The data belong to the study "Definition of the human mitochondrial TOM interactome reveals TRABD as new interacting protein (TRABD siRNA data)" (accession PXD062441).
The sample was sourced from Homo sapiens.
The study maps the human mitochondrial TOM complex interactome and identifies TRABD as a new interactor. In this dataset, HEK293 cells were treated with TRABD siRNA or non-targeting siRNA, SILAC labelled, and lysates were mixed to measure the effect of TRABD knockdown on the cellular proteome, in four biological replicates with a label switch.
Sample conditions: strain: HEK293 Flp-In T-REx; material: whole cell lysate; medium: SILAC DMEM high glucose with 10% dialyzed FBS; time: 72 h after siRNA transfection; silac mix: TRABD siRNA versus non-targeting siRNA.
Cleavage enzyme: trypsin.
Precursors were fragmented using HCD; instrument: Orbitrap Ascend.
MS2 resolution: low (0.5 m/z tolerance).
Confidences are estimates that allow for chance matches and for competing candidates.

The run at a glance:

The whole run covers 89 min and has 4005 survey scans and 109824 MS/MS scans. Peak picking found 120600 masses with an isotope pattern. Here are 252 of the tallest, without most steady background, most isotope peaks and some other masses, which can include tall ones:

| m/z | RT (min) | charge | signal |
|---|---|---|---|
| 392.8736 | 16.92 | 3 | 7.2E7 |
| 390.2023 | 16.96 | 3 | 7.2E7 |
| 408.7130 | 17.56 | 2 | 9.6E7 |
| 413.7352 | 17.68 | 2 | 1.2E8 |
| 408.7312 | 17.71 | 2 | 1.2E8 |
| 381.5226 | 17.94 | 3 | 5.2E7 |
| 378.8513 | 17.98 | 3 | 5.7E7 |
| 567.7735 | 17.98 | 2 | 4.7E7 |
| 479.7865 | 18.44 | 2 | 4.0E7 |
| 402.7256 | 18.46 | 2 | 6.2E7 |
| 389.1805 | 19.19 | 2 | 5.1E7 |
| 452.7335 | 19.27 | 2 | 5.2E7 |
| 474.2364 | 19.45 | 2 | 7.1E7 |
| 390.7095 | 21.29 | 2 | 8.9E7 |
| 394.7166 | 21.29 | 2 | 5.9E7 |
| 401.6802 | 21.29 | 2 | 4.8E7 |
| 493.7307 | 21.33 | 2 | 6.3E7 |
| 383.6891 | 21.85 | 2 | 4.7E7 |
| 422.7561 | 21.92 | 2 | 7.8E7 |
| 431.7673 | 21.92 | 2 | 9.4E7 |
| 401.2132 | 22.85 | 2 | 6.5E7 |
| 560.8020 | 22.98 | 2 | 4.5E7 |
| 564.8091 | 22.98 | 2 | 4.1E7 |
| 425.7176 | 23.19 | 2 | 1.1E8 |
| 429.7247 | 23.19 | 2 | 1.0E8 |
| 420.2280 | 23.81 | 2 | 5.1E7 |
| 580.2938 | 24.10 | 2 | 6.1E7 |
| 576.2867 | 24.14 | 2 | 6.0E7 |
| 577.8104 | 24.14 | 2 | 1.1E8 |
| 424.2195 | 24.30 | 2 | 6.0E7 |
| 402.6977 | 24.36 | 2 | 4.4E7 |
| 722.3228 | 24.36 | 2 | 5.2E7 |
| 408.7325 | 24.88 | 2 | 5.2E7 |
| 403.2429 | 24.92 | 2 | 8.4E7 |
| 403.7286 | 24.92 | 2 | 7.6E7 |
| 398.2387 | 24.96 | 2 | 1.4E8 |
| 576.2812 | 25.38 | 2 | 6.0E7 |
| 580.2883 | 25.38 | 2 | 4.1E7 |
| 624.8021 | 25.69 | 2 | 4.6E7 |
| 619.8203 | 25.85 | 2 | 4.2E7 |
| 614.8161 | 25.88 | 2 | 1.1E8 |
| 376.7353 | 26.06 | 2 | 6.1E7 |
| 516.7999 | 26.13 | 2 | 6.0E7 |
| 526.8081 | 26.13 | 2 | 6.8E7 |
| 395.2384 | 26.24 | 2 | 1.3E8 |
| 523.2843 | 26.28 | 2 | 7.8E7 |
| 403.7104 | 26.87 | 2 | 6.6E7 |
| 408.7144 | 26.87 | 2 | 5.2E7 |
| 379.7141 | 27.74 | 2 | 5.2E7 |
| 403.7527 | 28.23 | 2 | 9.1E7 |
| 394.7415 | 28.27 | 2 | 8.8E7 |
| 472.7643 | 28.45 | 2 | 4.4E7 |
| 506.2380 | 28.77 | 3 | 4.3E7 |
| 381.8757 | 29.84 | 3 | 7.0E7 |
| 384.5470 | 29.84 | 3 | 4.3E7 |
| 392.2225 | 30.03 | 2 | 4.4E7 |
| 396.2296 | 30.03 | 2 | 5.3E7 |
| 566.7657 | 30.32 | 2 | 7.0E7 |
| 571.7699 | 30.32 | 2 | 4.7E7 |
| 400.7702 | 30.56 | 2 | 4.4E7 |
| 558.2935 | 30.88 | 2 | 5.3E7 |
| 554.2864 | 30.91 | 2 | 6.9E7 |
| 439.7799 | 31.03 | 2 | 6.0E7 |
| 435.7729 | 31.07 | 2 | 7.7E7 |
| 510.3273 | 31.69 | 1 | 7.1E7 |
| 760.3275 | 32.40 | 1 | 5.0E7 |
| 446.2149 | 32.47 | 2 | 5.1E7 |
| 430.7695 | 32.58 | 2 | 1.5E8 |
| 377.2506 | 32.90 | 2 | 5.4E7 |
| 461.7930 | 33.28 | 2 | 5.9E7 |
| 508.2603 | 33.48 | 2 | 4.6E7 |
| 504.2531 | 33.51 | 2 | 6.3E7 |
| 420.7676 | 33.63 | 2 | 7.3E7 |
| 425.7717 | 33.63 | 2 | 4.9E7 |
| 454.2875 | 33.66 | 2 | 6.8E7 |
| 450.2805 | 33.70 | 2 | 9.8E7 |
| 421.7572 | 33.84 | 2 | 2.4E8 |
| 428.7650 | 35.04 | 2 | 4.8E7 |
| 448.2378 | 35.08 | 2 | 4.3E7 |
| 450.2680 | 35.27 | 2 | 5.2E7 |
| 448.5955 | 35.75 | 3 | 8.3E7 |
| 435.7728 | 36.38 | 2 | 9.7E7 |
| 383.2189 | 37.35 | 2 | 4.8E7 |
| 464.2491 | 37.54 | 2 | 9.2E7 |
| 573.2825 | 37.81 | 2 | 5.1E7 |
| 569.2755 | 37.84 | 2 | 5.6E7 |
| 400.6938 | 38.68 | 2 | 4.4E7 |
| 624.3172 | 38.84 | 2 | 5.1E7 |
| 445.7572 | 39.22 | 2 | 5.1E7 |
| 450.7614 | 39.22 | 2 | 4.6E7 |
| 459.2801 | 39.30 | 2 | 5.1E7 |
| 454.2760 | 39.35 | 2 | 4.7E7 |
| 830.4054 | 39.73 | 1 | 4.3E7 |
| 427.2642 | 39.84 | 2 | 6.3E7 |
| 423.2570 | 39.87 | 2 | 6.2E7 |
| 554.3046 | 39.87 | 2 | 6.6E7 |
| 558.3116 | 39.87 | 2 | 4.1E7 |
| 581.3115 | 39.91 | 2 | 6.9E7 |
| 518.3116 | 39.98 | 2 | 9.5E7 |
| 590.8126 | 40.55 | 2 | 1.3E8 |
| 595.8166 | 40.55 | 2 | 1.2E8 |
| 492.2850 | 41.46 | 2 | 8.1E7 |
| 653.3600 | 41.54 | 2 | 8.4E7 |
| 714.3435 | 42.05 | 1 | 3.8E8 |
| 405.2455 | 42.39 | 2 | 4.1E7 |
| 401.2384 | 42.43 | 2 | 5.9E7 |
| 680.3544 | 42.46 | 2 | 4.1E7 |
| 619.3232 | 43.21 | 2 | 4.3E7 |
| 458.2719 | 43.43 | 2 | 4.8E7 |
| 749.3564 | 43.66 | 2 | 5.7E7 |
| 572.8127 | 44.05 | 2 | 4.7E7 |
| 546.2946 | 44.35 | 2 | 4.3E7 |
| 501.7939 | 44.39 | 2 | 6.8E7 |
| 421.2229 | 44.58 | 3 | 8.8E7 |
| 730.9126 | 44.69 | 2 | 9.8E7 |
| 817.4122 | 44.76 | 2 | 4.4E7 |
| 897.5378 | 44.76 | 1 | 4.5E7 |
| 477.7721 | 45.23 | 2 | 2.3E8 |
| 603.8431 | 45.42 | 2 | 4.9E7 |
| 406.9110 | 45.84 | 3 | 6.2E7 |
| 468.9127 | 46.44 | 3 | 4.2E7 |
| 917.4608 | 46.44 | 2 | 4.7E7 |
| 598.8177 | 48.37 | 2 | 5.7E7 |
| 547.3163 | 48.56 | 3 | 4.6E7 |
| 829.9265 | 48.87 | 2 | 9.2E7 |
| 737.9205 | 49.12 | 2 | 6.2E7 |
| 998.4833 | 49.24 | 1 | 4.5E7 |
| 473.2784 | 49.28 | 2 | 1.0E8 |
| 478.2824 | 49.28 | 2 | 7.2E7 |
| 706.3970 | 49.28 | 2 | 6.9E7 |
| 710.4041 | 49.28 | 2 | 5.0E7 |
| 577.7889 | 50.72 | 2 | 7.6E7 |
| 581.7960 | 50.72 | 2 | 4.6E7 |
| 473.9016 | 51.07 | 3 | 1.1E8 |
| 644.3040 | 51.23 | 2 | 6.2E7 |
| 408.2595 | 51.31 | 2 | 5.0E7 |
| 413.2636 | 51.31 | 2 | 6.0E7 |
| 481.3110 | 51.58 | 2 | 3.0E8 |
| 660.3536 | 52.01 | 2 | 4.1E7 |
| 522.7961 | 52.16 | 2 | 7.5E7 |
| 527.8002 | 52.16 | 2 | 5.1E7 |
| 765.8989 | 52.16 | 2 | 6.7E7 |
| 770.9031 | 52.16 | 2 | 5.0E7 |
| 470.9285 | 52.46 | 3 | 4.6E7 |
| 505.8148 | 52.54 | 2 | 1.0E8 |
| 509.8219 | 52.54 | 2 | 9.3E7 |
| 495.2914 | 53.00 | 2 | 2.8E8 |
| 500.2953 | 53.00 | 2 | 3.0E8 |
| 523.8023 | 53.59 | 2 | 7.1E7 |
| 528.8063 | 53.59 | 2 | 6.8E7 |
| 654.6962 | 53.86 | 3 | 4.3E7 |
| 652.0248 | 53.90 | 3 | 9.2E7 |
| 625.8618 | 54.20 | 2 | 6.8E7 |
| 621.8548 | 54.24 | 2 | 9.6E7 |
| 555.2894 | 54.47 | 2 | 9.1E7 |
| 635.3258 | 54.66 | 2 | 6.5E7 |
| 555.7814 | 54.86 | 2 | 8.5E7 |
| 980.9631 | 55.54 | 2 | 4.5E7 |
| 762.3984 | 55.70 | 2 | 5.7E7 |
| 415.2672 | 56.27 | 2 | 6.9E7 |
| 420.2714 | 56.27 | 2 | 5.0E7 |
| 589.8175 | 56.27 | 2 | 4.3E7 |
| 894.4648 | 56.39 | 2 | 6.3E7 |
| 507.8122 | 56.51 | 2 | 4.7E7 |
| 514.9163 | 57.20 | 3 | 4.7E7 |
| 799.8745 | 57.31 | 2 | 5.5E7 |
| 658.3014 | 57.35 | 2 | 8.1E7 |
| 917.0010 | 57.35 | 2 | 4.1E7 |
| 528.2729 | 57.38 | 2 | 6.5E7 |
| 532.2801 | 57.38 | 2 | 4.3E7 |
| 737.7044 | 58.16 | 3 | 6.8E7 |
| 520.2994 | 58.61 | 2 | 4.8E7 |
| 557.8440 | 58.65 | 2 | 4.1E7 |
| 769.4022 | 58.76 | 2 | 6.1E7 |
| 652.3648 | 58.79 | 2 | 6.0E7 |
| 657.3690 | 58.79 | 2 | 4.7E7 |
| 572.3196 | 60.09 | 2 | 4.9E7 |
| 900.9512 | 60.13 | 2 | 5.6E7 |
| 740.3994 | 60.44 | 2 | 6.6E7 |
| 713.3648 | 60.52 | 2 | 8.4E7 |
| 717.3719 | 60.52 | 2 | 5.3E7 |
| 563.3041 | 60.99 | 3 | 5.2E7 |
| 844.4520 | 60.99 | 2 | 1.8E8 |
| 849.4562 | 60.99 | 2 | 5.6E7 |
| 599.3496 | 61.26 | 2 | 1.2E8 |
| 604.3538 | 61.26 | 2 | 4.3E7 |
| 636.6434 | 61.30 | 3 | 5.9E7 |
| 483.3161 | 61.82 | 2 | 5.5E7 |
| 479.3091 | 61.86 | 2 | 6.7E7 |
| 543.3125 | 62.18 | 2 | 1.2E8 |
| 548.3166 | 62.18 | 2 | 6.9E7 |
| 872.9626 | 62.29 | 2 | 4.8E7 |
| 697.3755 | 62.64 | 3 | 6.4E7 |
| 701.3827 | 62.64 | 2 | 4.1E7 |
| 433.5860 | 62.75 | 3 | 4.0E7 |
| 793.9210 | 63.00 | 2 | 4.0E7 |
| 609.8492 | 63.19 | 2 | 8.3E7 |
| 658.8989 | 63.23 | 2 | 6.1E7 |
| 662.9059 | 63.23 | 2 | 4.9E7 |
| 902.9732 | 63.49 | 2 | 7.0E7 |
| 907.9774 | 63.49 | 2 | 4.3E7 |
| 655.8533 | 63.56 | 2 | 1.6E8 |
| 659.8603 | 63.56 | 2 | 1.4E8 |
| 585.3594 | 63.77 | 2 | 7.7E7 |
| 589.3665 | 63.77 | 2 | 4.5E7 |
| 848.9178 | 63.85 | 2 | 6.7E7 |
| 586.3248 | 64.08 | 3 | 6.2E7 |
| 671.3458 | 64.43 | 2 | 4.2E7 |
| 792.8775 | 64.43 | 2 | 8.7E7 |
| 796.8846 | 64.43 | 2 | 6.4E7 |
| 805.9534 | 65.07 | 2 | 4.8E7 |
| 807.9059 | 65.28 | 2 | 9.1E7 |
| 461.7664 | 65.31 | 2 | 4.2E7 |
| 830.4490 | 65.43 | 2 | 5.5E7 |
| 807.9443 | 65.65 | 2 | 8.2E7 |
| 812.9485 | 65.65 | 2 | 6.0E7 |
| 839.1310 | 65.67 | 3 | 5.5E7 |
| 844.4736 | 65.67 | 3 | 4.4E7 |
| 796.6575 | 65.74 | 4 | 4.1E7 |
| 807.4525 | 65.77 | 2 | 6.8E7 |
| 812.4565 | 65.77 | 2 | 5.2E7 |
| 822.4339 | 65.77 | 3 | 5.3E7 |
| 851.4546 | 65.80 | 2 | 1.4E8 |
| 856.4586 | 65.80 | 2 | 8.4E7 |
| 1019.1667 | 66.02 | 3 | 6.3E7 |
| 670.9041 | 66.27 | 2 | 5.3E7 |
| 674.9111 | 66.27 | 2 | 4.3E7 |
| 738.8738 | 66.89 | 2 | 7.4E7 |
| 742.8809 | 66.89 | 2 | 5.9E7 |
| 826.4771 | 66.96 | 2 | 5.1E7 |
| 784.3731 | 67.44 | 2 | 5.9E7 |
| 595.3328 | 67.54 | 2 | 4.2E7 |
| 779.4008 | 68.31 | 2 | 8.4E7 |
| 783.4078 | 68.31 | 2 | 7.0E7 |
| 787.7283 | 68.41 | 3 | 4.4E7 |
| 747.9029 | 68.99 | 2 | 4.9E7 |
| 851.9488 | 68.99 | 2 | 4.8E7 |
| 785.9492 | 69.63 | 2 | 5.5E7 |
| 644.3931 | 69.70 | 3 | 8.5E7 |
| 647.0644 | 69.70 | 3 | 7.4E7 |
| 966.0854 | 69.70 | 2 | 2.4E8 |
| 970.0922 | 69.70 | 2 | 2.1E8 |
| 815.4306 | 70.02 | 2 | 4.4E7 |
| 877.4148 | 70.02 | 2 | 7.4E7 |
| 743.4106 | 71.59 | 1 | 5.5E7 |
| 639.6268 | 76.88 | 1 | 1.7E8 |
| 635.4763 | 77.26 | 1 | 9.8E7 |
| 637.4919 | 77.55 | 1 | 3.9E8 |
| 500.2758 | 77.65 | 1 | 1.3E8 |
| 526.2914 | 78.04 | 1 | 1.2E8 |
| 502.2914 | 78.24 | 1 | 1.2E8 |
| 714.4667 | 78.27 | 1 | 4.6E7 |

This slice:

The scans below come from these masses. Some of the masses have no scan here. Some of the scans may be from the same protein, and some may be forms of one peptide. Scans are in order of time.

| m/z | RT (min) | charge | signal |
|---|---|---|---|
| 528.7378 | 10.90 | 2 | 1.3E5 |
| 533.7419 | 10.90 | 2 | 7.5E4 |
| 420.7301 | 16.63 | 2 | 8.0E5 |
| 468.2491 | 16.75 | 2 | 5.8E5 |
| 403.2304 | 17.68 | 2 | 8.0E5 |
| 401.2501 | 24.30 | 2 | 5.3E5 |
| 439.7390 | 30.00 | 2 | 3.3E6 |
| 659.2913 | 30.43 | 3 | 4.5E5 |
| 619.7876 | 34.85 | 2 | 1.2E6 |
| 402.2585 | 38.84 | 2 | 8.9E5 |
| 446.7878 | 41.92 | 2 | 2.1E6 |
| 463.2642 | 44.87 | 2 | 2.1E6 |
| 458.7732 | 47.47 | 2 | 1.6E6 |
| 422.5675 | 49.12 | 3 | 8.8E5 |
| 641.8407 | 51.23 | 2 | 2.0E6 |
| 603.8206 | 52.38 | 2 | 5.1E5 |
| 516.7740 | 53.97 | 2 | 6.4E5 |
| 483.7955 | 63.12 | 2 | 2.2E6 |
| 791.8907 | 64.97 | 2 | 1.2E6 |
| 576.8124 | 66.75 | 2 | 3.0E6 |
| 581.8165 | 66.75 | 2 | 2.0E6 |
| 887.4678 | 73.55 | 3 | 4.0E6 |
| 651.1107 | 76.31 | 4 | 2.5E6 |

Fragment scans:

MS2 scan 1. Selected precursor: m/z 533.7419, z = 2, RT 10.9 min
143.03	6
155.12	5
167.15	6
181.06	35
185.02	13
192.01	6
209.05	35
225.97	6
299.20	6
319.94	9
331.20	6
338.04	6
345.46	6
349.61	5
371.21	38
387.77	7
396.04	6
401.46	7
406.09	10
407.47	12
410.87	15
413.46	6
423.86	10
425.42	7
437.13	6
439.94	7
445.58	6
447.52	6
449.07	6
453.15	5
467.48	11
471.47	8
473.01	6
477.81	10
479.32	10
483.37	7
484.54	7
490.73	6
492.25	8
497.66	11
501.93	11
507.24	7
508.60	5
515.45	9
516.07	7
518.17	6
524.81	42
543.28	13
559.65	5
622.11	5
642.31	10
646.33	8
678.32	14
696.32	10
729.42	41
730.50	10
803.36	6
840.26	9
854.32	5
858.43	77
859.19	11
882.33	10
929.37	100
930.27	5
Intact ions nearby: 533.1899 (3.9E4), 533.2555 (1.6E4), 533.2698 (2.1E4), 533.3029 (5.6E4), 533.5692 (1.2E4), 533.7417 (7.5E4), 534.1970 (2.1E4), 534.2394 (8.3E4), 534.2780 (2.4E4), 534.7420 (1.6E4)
Rank 1: HAESVGDGER(+10)
Confidence: 0.99
From: Alpha-2-macroglobulin receptor-associated protein (LRPAP1, P30533)
Marked peaks: y1-H2O = 167.15, a2 = 181.06, y1 = 185.02, b2 = 209.05, b3 = 338.04, y3 = 371.21, p-H2O++ = 524.81, y5 = 543.28, y6 = 642.31, b7-H2O = 678.32, b7 = 696.32, y7 = 729.42, y7 iso1 = 730.50, y8 = 858.43, b9 = 882.33, y9 = 929.37, y9 iso1 = 930.27

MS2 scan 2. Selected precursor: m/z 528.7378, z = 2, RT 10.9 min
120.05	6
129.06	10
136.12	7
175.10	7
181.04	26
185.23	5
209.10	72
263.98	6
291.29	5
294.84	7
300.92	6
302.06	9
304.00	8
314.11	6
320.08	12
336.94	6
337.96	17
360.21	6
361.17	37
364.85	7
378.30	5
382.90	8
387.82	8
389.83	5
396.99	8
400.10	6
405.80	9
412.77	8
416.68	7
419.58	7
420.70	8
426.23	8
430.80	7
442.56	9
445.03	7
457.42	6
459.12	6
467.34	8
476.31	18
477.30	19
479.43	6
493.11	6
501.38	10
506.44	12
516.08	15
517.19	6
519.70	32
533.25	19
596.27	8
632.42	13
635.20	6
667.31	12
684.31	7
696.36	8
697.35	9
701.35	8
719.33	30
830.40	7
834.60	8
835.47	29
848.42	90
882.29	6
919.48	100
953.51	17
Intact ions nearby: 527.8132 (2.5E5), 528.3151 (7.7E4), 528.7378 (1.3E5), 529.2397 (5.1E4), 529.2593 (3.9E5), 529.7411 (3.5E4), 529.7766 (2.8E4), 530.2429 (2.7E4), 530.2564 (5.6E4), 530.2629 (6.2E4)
Against scan 1, this peptide measures about 10.01 Da lighter. Shared peaks include that scan's b2, b7 and b9. Shifted by that mass: scan 1's y1 to 175.10, y3 to 361.17, y5 to 533.25, y6 to 632.42, y7 to 719.33.
Rank 1: HAESVGDGER
Confidence: 0.99
From: Alpha-2-macroglobulin receptor-associated protein (LRPAP1, P30533)
Marked peaks: y1 = 175.10, a2 = 181.04, b2 = 209.10, b3-H2O = 320.08, y7++ = 360.21, y3 = 361.17, y4-NH3 = 459.12, y4 = 476.31, p-H2O++ = 519.70, y5 = 533.25, y6 = 632.42, b7 = 696.36, y7-H2O = 701.35, y7 = 719.33, y8-H2O = 830.40, y8 = 848.42, b9 = 882.29, y9 = 919.48

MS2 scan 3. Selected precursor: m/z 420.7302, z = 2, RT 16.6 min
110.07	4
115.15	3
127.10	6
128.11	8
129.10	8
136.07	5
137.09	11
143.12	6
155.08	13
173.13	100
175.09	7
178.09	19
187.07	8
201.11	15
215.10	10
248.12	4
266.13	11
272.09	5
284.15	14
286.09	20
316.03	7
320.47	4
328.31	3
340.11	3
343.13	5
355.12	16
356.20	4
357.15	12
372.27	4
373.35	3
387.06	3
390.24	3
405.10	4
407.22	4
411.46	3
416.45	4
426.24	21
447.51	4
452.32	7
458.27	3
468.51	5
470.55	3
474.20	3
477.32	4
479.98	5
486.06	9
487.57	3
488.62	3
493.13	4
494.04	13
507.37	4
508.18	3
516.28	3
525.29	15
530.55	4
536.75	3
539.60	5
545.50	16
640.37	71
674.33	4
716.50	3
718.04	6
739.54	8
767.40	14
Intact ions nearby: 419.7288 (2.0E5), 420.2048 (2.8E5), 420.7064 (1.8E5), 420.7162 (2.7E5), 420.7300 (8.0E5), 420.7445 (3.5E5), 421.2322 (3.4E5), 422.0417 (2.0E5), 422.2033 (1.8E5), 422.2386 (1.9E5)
Rank 1: TVDVAAEK(+8)
Confidence: 0.99
From: SAP domain-containing ribonucleoprotein (SARNP, P82979)
Marked peaks: y1-H2O = 137.09, y1 = 155.08, a2 = 173.13, b2 = 201.11, y2-H2O = 266.13, y2 = 284.15, y3 = 355.12, y3 iso1 = 356.20, y4 = 426.24, a5 = 458.27, y5-H2O = 507.37, y5 = 525.29, y6 = 640.37, y7 = 739.54

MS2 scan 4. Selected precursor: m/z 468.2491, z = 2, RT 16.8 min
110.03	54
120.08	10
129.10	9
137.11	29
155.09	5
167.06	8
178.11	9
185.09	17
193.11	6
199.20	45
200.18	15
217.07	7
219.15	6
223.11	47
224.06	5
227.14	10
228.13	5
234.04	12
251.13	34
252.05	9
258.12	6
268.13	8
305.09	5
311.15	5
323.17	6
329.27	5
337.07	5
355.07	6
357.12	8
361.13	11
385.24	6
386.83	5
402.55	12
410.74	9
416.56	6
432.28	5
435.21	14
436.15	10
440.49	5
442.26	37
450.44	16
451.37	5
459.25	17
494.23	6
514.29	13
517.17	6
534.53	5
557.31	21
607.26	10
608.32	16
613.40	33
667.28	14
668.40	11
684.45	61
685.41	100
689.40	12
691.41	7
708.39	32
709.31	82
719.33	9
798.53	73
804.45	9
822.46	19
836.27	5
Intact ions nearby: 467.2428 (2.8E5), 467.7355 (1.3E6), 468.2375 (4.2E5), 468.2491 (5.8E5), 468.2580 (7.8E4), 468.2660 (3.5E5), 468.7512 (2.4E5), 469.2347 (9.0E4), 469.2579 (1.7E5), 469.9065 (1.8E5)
Rank 1: HLQDLSGR(+10)
Confidence: 0.99
From: Alpha-2-macroglobulin receptor-associated protein (LRPAP1, P30533)
Marked peaks: y1-H2O = 167.06, y1 = 185.09, a2 = 223.11, b2 = 251.13, y3-H2O = 311.15, y3 = 329.27, b3-H2O = 361.13, y4 = 442.26, p-H2O++ = 459.25, b4 = 494.23, y5 = 557.31, b5 = 607.26, y6 = 685.41, y7 = 798.53

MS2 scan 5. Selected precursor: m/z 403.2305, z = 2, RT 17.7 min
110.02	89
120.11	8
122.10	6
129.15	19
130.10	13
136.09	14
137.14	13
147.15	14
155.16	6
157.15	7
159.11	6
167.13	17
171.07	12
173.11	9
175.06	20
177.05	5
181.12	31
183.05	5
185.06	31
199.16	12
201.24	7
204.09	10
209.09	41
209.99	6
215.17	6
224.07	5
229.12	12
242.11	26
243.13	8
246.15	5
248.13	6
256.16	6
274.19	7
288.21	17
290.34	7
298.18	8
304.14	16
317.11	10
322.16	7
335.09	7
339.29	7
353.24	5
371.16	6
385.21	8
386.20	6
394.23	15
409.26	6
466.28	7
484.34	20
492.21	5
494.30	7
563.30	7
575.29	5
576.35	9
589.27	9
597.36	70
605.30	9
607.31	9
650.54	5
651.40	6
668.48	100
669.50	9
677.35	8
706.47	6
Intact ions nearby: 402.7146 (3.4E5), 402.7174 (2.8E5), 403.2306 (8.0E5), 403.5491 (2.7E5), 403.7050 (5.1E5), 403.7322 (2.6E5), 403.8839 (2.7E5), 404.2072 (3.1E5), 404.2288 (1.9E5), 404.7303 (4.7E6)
Rank 1: HALLEGR(+10)
Confidence: 0.99
From: Alpha-2-macroglobulin receptor-associated protein (LRPAP1, P30533)
Marked peaks: y1-H2O = 167.13, a2 = 181.12, y1 = 185.06, b2 = 209.09, y2 = 242.11, b3-H2O = 304.14, b3 = 322.16, y3-H2O = 353.24, y3 = 371.16, p-H2O++ = 394.23, y4-H2O = 466.28, y4 = 484.34, y5 = 597.36, y6-NH3 = 651.40, y6 = 668.48, y6 iso1 = 669.50

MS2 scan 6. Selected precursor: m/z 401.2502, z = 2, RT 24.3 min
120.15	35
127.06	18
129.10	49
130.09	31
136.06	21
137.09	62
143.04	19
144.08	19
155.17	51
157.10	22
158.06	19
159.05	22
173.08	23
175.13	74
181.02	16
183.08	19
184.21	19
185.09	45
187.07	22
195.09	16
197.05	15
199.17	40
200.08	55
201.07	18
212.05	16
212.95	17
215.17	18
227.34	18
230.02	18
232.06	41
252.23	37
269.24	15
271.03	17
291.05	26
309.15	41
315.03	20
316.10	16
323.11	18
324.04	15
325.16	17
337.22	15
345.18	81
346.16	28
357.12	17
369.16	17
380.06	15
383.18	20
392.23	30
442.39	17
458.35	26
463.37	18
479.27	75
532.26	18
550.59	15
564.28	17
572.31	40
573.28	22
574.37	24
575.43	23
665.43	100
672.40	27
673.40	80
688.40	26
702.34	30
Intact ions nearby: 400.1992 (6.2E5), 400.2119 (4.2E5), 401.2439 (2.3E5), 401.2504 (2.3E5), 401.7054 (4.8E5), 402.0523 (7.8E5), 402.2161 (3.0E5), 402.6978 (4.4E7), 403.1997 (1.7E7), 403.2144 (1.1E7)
Rank 1: K(+8)WGLGPK(+8)
Confidence: 0.99
From: H/ACA ribonucleoprotein complex subunit DKC1 (DKC1, O60832)
Marked peaks: y1-H2O = 137.09, y1 = 155.17, Imm-W = 159.05, y2 = 252.23, y3 = 309.15, b2 = 323.11, p-H2O++ = 392.23, y5 = 479.27, y6 = 665.43

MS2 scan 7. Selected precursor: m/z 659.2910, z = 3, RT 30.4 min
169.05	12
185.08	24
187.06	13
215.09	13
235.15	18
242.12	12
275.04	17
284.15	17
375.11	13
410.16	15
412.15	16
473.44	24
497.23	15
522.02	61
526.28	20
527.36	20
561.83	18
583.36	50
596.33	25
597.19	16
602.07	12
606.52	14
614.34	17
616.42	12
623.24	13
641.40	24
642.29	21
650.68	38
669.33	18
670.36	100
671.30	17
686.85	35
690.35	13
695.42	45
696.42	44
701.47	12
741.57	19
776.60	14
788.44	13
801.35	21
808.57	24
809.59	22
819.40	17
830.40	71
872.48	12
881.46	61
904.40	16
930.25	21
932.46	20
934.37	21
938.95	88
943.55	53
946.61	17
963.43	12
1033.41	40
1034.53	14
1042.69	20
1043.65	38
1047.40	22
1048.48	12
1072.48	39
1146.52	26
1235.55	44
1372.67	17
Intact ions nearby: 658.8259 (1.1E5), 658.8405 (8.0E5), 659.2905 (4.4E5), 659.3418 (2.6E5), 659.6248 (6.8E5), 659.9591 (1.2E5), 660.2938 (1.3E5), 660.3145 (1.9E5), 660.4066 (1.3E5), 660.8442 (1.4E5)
Rank 1: VDC(cam)TQHYELC(cam)SGNQVR(+10)
Confidence: 0.99
From: Thioredoxin domain-containing protein 5 (TXNDC5, Q8NBS9)
Marked peaks: y1 = 185.08, a2 = 187.06, b2 = 215.09, y2 = 284.15, b3 = 375.11, y3 = 412.15, y4 = 526.28, y5 = 583.36, y6 = 670.36, y6 iso1 = 671.30, y11++ = 686.85, y13++ = 801.35, y7 = 830.40, y14-H2O++ = 872.48, y14++ = 881.46, b7 = 904.40, y15++ = 938.95, y8 = 943.55, b8 = 1033.41, b8 iso1 = 1034.53, y9 = 1072.48, b9 = 1146.52, y10 = 1235.55, y11 = 1372.67

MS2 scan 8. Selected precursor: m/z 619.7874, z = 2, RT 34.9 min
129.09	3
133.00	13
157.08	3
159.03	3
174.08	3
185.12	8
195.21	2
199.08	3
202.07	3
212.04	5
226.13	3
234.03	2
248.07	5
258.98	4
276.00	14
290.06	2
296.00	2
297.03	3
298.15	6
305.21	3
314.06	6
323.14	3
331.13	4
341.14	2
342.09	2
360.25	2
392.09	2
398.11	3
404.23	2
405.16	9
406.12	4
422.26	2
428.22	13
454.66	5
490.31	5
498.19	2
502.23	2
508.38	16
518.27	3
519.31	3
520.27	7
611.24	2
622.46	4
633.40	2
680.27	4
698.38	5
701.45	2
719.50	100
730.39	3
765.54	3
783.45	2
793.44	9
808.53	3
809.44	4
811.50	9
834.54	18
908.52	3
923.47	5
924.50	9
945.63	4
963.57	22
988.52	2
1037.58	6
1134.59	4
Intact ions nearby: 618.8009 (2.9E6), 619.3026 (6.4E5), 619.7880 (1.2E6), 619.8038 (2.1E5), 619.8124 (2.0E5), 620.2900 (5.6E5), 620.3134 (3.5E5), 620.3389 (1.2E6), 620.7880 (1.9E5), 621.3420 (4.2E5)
Rank 1: DC(cam)EDPNPLIR(+10)
Confidence: 0.99
From: AP-1 complex subunit beta-1 (AP1B1, Q10567) (or a close relative)
Marked peaks: y1 = 185.12, a2 = 248.07, b2 = 276.00, y2 = 298.15, y6++ = 360.25, b3 = 405.16, y4-H2O = 490.31, b4-H2O = 502.23, y4 = 508.38, b4 = 520.27, y5 = 622.46, y6-H2O = 701.45, y6 = 719.50, y7 = 834.54, b8-H2O = 923.47, b8-NH3 = 924.50, y8-H2O = 945.63, y8 = 963.57

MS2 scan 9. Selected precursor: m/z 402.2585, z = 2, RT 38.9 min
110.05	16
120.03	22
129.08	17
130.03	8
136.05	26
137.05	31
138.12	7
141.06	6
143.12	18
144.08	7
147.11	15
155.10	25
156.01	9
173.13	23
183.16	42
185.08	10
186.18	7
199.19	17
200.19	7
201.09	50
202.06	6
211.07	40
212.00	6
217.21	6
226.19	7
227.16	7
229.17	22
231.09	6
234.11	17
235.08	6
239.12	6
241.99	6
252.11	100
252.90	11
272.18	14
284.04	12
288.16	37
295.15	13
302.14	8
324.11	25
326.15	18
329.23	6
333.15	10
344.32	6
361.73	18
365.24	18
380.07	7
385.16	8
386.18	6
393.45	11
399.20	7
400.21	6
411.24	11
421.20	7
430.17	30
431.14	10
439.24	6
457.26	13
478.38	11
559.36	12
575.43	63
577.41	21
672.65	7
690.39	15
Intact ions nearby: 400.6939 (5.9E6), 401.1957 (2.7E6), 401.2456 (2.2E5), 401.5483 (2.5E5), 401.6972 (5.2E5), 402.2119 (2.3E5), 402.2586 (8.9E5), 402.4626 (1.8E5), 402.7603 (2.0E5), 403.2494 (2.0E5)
Rank 1: IDPLLPK(+8)
Confidence: 0.99
From: Large ribosomal subunit protein uL1m (MRPL1, Q9BYD6)
Marked peaks: y1-H2O = 137.05, y1 = 155.10, a2 = 201.09, b2-H2O = 211.07, b2 = 229.17, y2-H2O = 234.11, y2 = 252.11, y5++ = 288.16, b3 = 326.15, y3 = 365.24, p-H2O++ = 393.45, a4 = 411.24, b4-H2O = 421.20, b4 = 439.24, y4 = 478.38, y5 = 575.43, y6 = 690.39

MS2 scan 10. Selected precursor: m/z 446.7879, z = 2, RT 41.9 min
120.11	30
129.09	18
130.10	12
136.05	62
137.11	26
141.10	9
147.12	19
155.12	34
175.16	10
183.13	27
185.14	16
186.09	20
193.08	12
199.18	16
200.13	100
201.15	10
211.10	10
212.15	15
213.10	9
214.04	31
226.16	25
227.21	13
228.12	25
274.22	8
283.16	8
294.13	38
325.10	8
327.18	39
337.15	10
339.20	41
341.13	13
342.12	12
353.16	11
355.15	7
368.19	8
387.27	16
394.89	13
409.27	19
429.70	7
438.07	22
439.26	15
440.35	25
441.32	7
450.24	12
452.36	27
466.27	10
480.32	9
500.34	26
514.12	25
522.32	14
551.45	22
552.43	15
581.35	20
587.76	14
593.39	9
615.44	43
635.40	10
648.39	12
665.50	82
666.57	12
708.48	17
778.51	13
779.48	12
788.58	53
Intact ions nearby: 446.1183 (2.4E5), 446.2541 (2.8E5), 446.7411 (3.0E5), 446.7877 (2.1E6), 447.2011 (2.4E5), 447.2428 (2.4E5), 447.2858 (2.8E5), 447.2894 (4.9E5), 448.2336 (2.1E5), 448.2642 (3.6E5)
Rank 1: NLNVILAK(+8)
Confidence: 0.99
From: Alpha-2-macroglobulin receptor-associated protein (LRPAP1, P30533)
Marked peaks: y1 = 155.12, a2 = 200.13, b2-NH3 = 211.10, y2 = 226.16, b2 = 228.12, b3-NH3 = 325.10, y3 = 339.20, b3 = 342.12, p-H2O++ = 438.07, y4 = 452.36, y5 = 551.45, y6-NH3 = 648.39, y6 = 665.50, y6 iso1 = 666.57, y7 = 778.51

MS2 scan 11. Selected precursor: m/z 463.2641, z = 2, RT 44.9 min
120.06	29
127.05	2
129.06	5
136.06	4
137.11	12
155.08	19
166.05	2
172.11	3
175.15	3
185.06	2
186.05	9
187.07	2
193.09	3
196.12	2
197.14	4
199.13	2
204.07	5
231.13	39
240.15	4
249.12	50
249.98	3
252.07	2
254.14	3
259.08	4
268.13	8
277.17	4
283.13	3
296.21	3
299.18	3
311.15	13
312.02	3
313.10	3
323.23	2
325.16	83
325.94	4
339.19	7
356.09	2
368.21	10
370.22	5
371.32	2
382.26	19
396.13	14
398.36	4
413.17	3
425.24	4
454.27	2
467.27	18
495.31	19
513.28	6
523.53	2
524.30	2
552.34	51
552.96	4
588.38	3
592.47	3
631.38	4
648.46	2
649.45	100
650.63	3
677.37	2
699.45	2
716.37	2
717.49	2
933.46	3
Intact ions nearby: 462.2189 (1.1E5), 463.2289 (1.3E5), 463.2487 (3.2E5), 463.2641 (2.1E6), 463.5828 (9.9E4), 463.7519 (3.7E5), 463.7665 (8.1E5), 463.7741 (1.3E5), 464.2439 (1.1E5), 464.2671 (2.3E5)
Rank 1: EFPGLAGVK(+8)
Confidence: 0.99
From: Thioredoxin domain-containing protein 5 (TXNDC5, Q8NBS9)
Marked peaks: Imm-F = 120.06, y1-H2O = 137.11, y1 = 155.08, a2 = 249.12, y2 = 254.14, b2-H2O = 259.08, b2 = 277.17, y3 = 311.15, y7++ = 325.16, b3-H2O = 356.09, y4 = 382.26, b4-H2O = 413.17, p-H2O++ = 454.27, y5 = 495.31, y6 = 552.34, y7-H2O = 631.38, y7 = 649.45, y7 iso1 = 650.63

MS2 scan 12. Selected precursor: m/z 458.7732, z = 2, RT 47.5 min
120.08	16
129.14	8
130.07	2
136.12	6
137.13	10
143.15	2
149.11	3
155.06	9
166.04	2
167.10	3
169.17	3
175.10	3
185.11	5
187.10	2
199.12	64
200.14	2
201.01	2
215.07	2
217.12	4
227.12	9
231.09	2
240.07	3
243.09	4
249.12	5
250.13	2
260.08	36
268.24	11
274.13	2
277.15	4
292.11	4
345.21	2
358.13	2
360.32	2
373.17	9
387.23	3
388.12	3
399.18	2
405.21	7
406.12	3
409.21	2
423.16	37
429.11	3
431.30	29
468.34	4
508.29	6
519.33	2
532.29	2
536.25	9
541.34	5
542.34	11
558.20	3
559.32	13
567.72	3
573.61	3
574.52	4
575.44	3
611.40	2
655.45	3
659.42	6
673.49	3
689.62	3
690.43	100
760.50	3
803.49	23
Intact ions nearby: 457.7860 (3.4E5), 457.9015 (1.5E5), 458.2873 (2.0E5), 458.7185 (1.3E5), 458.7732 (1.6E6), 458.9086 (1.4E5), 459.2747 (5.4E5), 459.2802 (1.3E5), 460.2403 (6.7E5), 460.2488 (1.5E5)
Rank 1: LIMQYLK(+8)
Confidence: 0.99
From: WD40 repeat-containing protein SMU1 (SMU1, Q2TAY7)
Marked peaks: Imm-Y = 136.12, y1-H2O = 137.13, y1 = 155.06, a2 = 199.12, b2 = 227.12, y2 = 268.24, y3 = 431.30, b4-H2O = 468.34, y4-NH3 = 542.34, y4 = 559.32, y5 = 690.43, y6 = 803.49

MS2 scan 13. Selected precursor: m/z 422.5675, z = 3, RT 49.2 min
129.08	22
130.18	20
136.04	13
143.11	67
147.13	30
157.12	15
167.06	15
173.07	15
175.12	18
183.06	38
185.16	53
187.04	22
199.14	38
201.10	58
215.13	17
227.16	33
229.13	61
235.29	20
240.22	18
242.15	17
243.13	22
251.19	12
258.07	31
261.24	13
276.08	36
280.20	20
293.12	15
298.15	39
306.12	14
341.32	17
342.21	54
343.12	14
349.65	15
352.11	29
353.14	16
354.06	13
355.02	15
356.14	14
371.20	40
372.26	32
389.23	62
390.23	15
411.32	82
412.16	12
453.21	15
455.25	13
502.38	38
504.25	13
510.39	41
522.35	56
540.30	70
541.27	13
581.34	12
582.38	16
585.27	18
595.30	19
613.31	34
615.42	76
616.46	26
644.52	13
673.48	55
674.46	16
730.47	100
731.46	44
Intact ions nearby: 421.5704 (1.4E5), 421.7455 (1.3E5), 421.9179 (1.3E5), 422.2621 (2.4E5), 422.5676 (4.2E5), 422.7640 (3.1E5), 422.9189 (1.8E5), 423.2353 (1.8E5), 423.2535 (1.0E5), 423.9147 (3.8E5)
Rank 1: TLHTC(cam)LELLR(+10)
Confidence: 0.99
From: Double-strand break repair protein MRE11 (MRE11, P49959)
Marked peaks: y1 = 185.16, b2 = 215.13, b4++ = 227.16, y2-H2O = 280.20, y2 = 298.15, y9+++ = 389.23, y3 = 411.32, y3 iso1 = 412.16, b4 = 453.21, y4 = 540.30, b5-H2O = 595.30, b5 = 613.31

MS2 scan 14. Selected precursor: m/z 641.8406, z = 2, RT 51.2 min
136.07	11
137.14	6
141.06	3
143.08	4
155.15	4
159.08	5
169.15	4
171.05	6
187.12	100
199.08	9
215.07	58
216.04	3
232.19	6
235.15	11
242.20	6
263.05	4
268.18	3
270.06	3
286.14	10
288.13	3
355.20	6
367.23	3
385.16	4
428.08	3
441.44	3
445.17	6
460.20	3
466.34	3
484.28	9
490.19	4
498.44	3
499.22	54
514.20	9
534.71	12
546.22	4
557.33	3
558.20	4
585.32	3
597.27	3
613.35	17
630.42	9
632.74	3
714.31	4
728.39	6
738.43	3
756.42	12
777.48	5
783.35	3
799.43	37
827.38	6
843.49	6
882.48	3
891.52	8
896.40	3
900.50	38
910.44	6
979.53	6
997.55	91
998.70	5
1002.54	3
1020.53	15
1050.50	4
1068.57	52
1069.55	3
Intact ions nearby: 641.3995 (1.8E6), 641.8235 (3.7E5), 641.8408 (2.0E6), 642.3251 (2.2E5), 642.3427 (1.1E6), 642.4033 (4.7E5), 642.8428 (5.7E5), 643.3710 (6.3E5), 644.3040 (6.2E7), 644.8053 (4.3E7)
Rank 1: TLAPTWEELSK(+8)
Confidence: 0.99
From: Thioredoxin domain-containing protein 5 (TXNDC5, Q8NBS9)
Marked peaks: y1 = 155.15, Imm-W = 159.08, a2 = 187.12, b2 = 215.07, y2 = 242.20, b3-H2O = 268.18, b3 = 286.14, y4 or b5 = 484.28, y8++ = 499.22, y9++ = 534.71, y5 = 613.35, y6 = 799.43, y7-H2O = 882.48, y7 = 900.50, b8-H2O = 910.44, y8-H2O = 979.53, y8 = 997.55, y8 iso1 = 998.70, y9-H2O = 1050.50, y9 = 1068.57, y9 iso1 = 1069.55

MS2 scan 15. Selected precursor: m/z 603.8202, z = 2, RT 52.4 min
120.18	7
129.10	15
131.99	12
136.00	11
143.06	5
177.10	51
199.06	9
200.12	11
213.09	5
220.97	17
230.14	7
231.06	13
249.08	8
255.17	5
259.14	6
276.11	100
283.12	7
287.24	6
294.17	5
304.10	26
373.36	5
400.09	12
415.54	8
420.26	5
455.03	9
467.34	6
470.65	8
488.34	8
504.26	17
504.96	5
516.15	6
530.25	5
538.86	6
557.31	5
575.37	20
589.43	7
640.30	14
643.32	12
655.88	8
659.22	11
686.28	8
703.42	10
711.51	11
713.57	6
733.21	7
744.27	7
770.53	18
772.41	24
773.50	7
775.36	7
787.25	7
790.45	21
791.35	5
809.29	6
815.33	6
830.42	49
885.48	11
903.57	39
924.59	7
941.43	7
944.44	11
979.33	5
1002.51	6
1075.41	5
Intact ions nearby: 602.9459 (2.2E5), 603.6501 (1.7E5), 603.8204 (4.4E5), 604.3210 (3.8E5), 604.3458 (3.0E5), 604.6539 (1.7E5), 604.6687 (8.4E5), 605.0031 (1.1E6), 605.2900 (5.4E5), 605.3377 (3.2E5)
Rank 1: (cam)-FVLSQAKDEL
Confidence: 0.75
Other candidates: none of these, 0.25
From: Thioredoxin domain-containing protein 5 (TXNDC5, Q8NBS9), if the peptide is right
Marked peaks: Imm-F = 120.18, y1 = 131.99, a1 = 177.10, a2 = 276.11, b2 = 304.10, y4 or b4 = 504.26, y5-H2O = 557.31, y5 = 575.37, y6-NH3 or b6-NH3 = 686.28, y6 or b6 = 703.42, y7-H2O = 772.41, y7 = 790.45, y7 iso1 = 791.35, y8-H2O = 885.48, y8 = 903.57, y9 = 1002.51

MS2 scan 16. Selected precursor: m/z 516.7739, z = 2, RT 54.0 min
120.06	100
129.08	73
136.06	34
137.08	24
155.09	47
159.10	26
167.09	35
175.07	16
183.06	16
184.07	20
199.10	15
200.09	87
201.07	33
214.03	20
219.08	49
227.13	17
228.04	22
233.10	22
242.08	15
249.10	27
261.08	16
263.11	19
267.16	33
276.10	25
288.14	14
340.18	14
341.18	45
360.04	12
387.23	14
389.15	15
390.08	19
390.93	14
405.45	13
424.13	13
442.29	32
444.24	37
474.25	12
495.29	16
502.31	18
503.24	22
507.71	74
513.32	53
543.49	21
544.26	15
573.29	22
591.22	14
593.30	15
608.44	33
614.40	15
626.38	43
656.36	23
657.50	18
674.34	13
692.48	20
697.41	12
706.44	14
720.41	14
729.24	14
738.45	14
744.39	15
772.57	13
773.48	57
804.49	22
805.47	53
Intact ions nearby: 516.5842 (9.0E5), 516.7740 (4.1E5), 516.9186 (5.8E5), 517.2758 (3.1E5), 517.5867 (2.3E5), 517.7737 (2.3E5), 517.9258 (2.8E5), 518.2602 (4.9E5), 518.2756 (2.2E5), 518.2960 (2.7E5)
Rank 1: QMFLATWK(+8)
Confidence: 0.99
From: AP-1 complex subunit beta-1 (AP1B1, Q10567)
Marked peaks: Imm-F = 120.06, y1 = 155.09, Imm-W = 159.10, b2-H2O = 242.08, y2 = 341.18, y6++ = 387.23, b3-H2O = 389.15, b3-NH3 = 390.08, y3 = 442.29, y4-H2O = 495.29, b4-H2O = 502.31, b4-NH3 = 503.24, p-H2O++ = 507.71, y4 = 513.32, b5-H2O = 573.29, b5 = 591.22, y5 = 626.38, b6-H2O = 674.34, b6 = 692.48, y6 = 773.48

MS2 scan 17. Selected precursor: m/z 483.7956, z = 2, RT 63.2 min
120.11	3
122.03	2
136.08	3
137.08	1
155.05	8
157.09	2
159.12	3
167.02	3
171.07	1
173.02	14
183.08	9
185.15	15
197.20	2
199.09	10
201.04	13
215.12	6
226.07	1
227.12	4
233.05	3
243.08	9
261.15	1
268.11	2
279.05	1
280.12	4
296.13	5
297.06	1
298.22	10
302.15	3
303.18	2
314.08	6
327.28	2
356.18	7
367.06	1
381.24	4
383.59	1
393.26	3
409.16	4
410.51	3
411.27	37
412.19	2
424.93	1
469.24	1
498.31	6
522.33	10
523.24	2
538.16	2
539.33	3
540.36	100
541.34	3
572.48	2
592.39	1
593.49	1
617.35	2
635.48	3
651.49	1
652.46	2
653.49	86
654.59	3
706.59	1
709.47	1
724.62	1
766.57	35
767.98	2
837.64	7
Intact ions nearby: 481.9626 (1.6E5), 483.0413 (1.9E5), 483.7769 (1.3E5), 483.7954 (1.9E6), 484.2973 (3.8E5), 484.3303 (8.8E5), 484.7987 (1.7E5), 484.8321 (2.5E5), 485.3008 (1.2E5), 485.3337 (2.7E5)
Rank 1: LAELLLER(+10)
Confidence: 0.90
From: Coiled-coil domain-containing protein 88B (CCDC88B, A6NC98)
Marked peaks: a2 = 157.09, y1 or b2 = 185.15, y5++ = 327.28, b5-H2O or y4-H2O = 522.33, y4 = 540.36, y4 iso1 = 541.34, y5 = 653.49, y5 iso1 = 654.59

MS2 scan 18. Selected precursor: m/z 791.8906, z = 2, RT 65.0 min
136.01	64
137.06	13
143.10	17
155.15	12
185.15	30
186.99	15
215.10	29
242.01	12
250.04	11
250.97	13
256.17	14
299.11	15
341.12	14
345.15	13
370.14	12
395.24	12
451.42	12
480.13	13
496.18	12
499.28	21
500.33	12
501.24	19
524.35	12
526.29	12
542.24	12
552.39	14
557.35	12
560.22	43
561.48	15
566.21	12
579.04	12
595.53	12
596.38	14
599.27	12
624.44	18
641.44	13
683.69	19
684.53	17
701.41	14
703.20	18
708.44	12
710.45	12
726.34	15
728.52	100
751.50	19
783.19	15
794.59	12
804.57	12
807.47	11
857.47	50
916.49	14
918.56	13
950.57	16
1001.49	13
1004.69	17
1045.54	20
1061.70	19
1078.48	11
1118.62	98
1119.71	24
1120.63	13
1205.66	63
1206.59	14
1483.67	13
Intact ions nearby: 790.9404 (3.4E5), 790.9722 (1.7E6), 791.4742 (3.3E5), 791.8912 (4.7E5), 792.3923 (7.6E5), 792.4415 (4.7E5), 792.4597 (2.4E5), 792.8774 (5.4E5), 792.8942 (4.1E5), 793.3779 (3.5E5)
Rank 1: VDYSGGFEPFSVLR(+10)
Confidence: 0.99
From: Double-strand break repair protein MRE11 (MRE11, P49959)
Marked peaks: Imm-Y = 136.01, y1 = 185.15, b2 = 215.10, y10++ = 560.22, y6-H2O = 710.45, b7 = 726.34, y6 = 728.52, p-H2O++ = 783.19, y7 = 857.47, y8 = 1004.69, y9 = 1061.70, y10 = 1118.62, y10 iso1 = 1119.71, y11 = 1205.66, y11 iso1 = 1206.59, y13 = 1483.67

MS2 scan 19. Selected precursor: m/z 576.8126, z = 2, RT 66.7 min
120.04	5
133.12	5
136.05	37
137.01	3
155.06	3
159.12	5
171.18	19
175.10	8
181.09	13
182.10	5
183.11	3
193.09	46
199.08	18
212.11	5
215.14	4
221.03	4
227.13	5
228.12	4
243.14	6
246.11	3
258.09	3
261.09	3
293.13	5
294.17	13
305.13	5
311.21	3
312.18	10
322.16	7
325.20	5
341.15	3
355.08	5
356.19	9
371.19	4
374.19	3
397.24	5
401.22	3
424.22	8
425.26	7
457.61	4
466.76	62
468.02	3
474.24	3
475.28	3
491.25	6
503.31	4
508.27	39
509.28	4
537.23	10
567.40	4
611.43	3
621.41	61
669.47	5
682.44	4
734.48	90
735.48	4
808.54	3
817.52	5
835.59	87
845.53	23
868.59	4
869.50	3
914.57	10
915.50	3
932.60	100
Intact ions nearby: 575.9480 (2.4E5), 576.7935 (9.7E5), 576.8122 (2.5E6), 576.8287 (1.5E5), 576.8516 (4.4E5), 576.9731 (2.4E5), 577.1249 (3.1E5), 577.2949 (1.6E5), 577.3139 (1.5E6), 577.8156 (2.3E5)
Rank 1: GYPTLLWFR
Confidence: 0.99
From: Thioredoxin domain-containing protein 5 (TXNDC5, Q8NBS9)
Marked peaks: Imm-F = 120.04, Imm-Y = 136.05, Imm-W = 159.12, y1 = 175.10, a2 = 193.09, b2 = 221.03, y4++ = 311.21, y2 = 322.16, b4-H2O = 401.22, y7++ = 466.76, y3-NH3 = 491.25, y3 = 508.27, y3 iso1 = 509.28, y4 = 621.41, y5 = 734.48, y5 iso1 = 735.48, y6-H2O = 817.52, y6 = 835.59, y7-H2O = 914.57, y7 = 932.60

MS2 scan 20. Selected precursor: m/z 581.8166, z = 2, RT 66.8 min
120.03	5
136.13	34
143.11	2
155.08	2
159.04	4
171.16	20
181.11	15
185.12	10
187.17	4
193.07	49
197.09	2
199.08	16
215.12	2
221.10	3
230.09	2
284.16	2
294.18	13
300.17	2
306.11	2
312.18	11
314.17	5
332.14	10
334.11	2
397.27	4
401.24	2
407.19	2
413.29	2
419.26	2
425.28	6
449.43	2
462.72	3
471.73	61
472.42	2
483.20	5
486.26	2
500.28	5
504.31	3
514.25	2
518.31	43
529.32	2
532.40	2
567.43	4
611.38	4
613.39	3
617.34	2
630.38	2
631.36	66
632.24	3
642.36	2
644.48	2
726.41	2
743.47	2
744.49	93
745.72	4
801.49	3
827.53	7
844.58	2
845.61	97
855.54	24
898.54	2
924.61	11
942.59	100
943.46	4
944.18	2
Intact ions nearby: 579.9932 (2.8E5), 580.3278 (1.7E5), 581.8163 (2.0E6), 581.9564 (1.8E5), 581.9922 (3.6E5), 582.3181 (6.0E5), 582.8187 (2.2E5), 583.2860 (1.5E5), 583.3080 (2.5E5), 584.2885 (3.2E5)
Relative to scan 19, this peptide measures about 10.01 Da heavier. The peaks in common include scan 19's b2. Moved by the same mass: scan 19's y1 to 185.12, y2 to 332.14, y3 to 518.31, y4 to 631.36, y5 to 744.49.
Rank 1: GYPTLLWFR(+10)
Confidence: 0.99
From: Thioredoxin domain-containing protein 5 (TXNDC5, Q8NBS9)
Marked peaks: Imm-F = 120.03, Imm-Y = 136.13, Imm-W = 159.04, y1 = 185.12, a2 = 193.07, b2 = 221.10, b3-H2O = 300.17, y2-H2O = 314.17, y2 = 332.14, b4-H2O = 401.24, b4 = 419.26, y7++ = 471.73, y3-H2O = 500.28, a5 = 504.31, b5-H2O = 514.25, y3 = 518.31, b5 = 532.40, y4-H2O = 613.39, y4 = 631.36, y4 iso1 = 632.24, y5 = 744.49, y6-H2O = 827.53, y6 = 845.61, y7-H2O = 924.61, y7 = 942.59, y7 iso1 = 943.46

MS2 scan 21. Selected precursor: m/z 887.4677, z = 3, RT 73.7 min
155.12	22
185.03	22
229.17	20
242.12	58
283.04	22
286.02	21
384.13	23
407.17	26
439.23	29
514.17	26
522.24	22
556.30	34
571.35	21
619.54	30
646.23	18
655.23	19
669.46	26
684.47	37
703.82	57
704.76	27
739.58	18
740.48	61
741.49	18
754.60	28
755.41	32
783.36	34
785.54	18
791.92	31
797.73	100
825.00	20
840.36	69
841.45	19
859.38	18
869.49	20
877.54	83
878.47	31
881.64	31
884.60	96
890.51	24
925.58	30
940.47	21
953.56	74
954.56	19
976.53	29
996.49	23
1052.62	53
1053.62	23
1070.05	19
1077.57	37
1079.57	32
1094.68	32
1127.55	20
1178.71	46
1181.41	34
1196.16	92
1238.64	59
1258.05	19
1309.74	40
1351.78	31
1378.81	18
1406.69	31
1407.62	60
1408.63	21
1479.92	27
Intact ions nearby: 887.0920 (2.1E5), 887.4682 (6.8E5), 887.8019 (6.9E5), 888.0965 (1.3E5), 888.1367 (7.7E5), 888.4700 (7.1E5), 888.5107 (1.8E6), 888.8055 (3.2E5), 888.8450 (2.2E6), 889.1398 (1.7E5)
Rank 1: QPVHHAAVLGLEVMEK(+8)ENLEGVSR(+10)
Confidence: 0.45
Other candidates: none of these, 0.55
From: Isoform 6 of Alpha-1A adrenergic receptor (ADRA1A, P35348-6), if the peptide is right
Marked peaks: y1 = 185.03, a5 = 571.35, b8 = 840.36, b8 iso1 = 841.45, p-H2O+++ = 881.64, a9 = 925.58, b9 = 953.56, b9 iso1 = 954.56, y18++ or b18++ = 996.49, b19++ = 1052.62, y10 = 1178.71, b23++ = 1238.64, y11 = 1309.74, b13 = 1351.78

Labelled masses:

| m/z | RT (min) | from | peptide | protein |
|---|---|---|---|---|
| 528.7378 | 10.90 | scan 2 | HAESVGDGER | LRPAP1 |
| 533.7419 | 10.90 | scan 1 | HAESVGDGER(+10) | LRPAP1 |
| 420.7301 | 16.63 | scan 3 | TVDVAAEK(+8) | SARNP |
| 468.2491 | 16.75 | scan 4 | HLQDLSGR(+10) | LRPAP1 |
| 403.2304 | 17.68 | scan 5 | HALLEGR(+10) | LRPAP1 |
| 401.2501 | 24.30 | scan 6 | K(+8)WGLGPK(+8) | DKC1 |
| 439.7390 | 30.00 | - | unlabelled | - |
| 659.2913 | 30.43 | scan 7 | VDC(cam)TQHYELC(cam)SGNQVR(+10) | TXNDC5 |
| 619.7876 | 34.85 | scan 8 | DC(cam)EDPNPLIR(+10) | AP1B1 (or a close relative) |
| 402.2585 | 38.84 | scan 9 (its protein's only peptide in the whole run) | IDPLLPK(+8) | MRPL1 (rests on one peptide) |
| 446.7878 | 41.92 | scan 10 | NLNVILAK(+8) | LRPAP1 |
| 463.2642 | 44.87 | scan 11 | EFPGLAGVK(+8) | TXNDC5 |
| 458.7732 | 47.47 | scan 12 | LIMQYLK(+8) | SMU1 |
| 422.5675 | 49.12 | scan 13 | TLHTC(cam)LELLR(+10) | MRE11 |
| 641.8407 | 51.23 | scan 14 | TLAPTWEELSK(+8) | TXNDC5 |
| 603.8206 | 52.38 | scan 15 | (cam)-FVLSQAKDEL (uncertain) | TXNDC5, if the peptide is right |
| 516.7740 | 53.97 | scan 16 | QMFLATWK(+8) | AP1B1 |
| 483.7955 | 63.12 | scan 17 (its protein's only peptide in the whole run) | LAELLLER(+10) | CCDC88B (rests on one peptide) |
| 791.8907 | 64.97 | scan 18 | VDYSGGFEPFSVLR(+10) | MRE11 |
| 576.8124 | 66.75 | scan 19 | GYPTLLWFR | TXNDC5 |
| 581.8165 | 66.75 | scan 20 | GYPTLLWFR(+10) | TXNDC5 |
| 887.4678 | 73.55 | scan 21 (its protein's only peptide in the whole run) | QPVHHAAVLGLEVMEK(+8)ENLEGVSR(+10) (only a guess) | ADRA1A, if the peptide is right (rests on one peptide) |
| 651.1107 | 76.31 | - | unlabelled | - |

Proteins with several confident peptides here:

- Scans 1, 2, 4, 5 and 10: 4 peptides of Alpha-2-macroglobulin receptor-associated protein (LRPAP1, P30533). These scans cover residues 114-121, 307-316, 324-330 and 341-348 of its 357 residues.
- Scans 7, 11, 14, 19 and 20: 4 peptides of Thioredoxin domain-containing protein 5 (TXNDC5, Q8NBS9). These scans cover residues 245-269, 355-365 and 367-375 of its 432 residues. Scan 15 may belong here too.
- Scans 8 and 16: 2 peptides of AP-1 complex subunit beta-1 (AP1B1, Q10567). These scans cover residues 94-103 and 844-851 of its 949 residues. 1 of the peptides could also come from a close relative.
- Scans 13 and 18: 2 peptides of Double-strand break repair protein MRE11 (MRE11, P49959). These scans cover residues 71-80 and 367-380 of its 708 residues.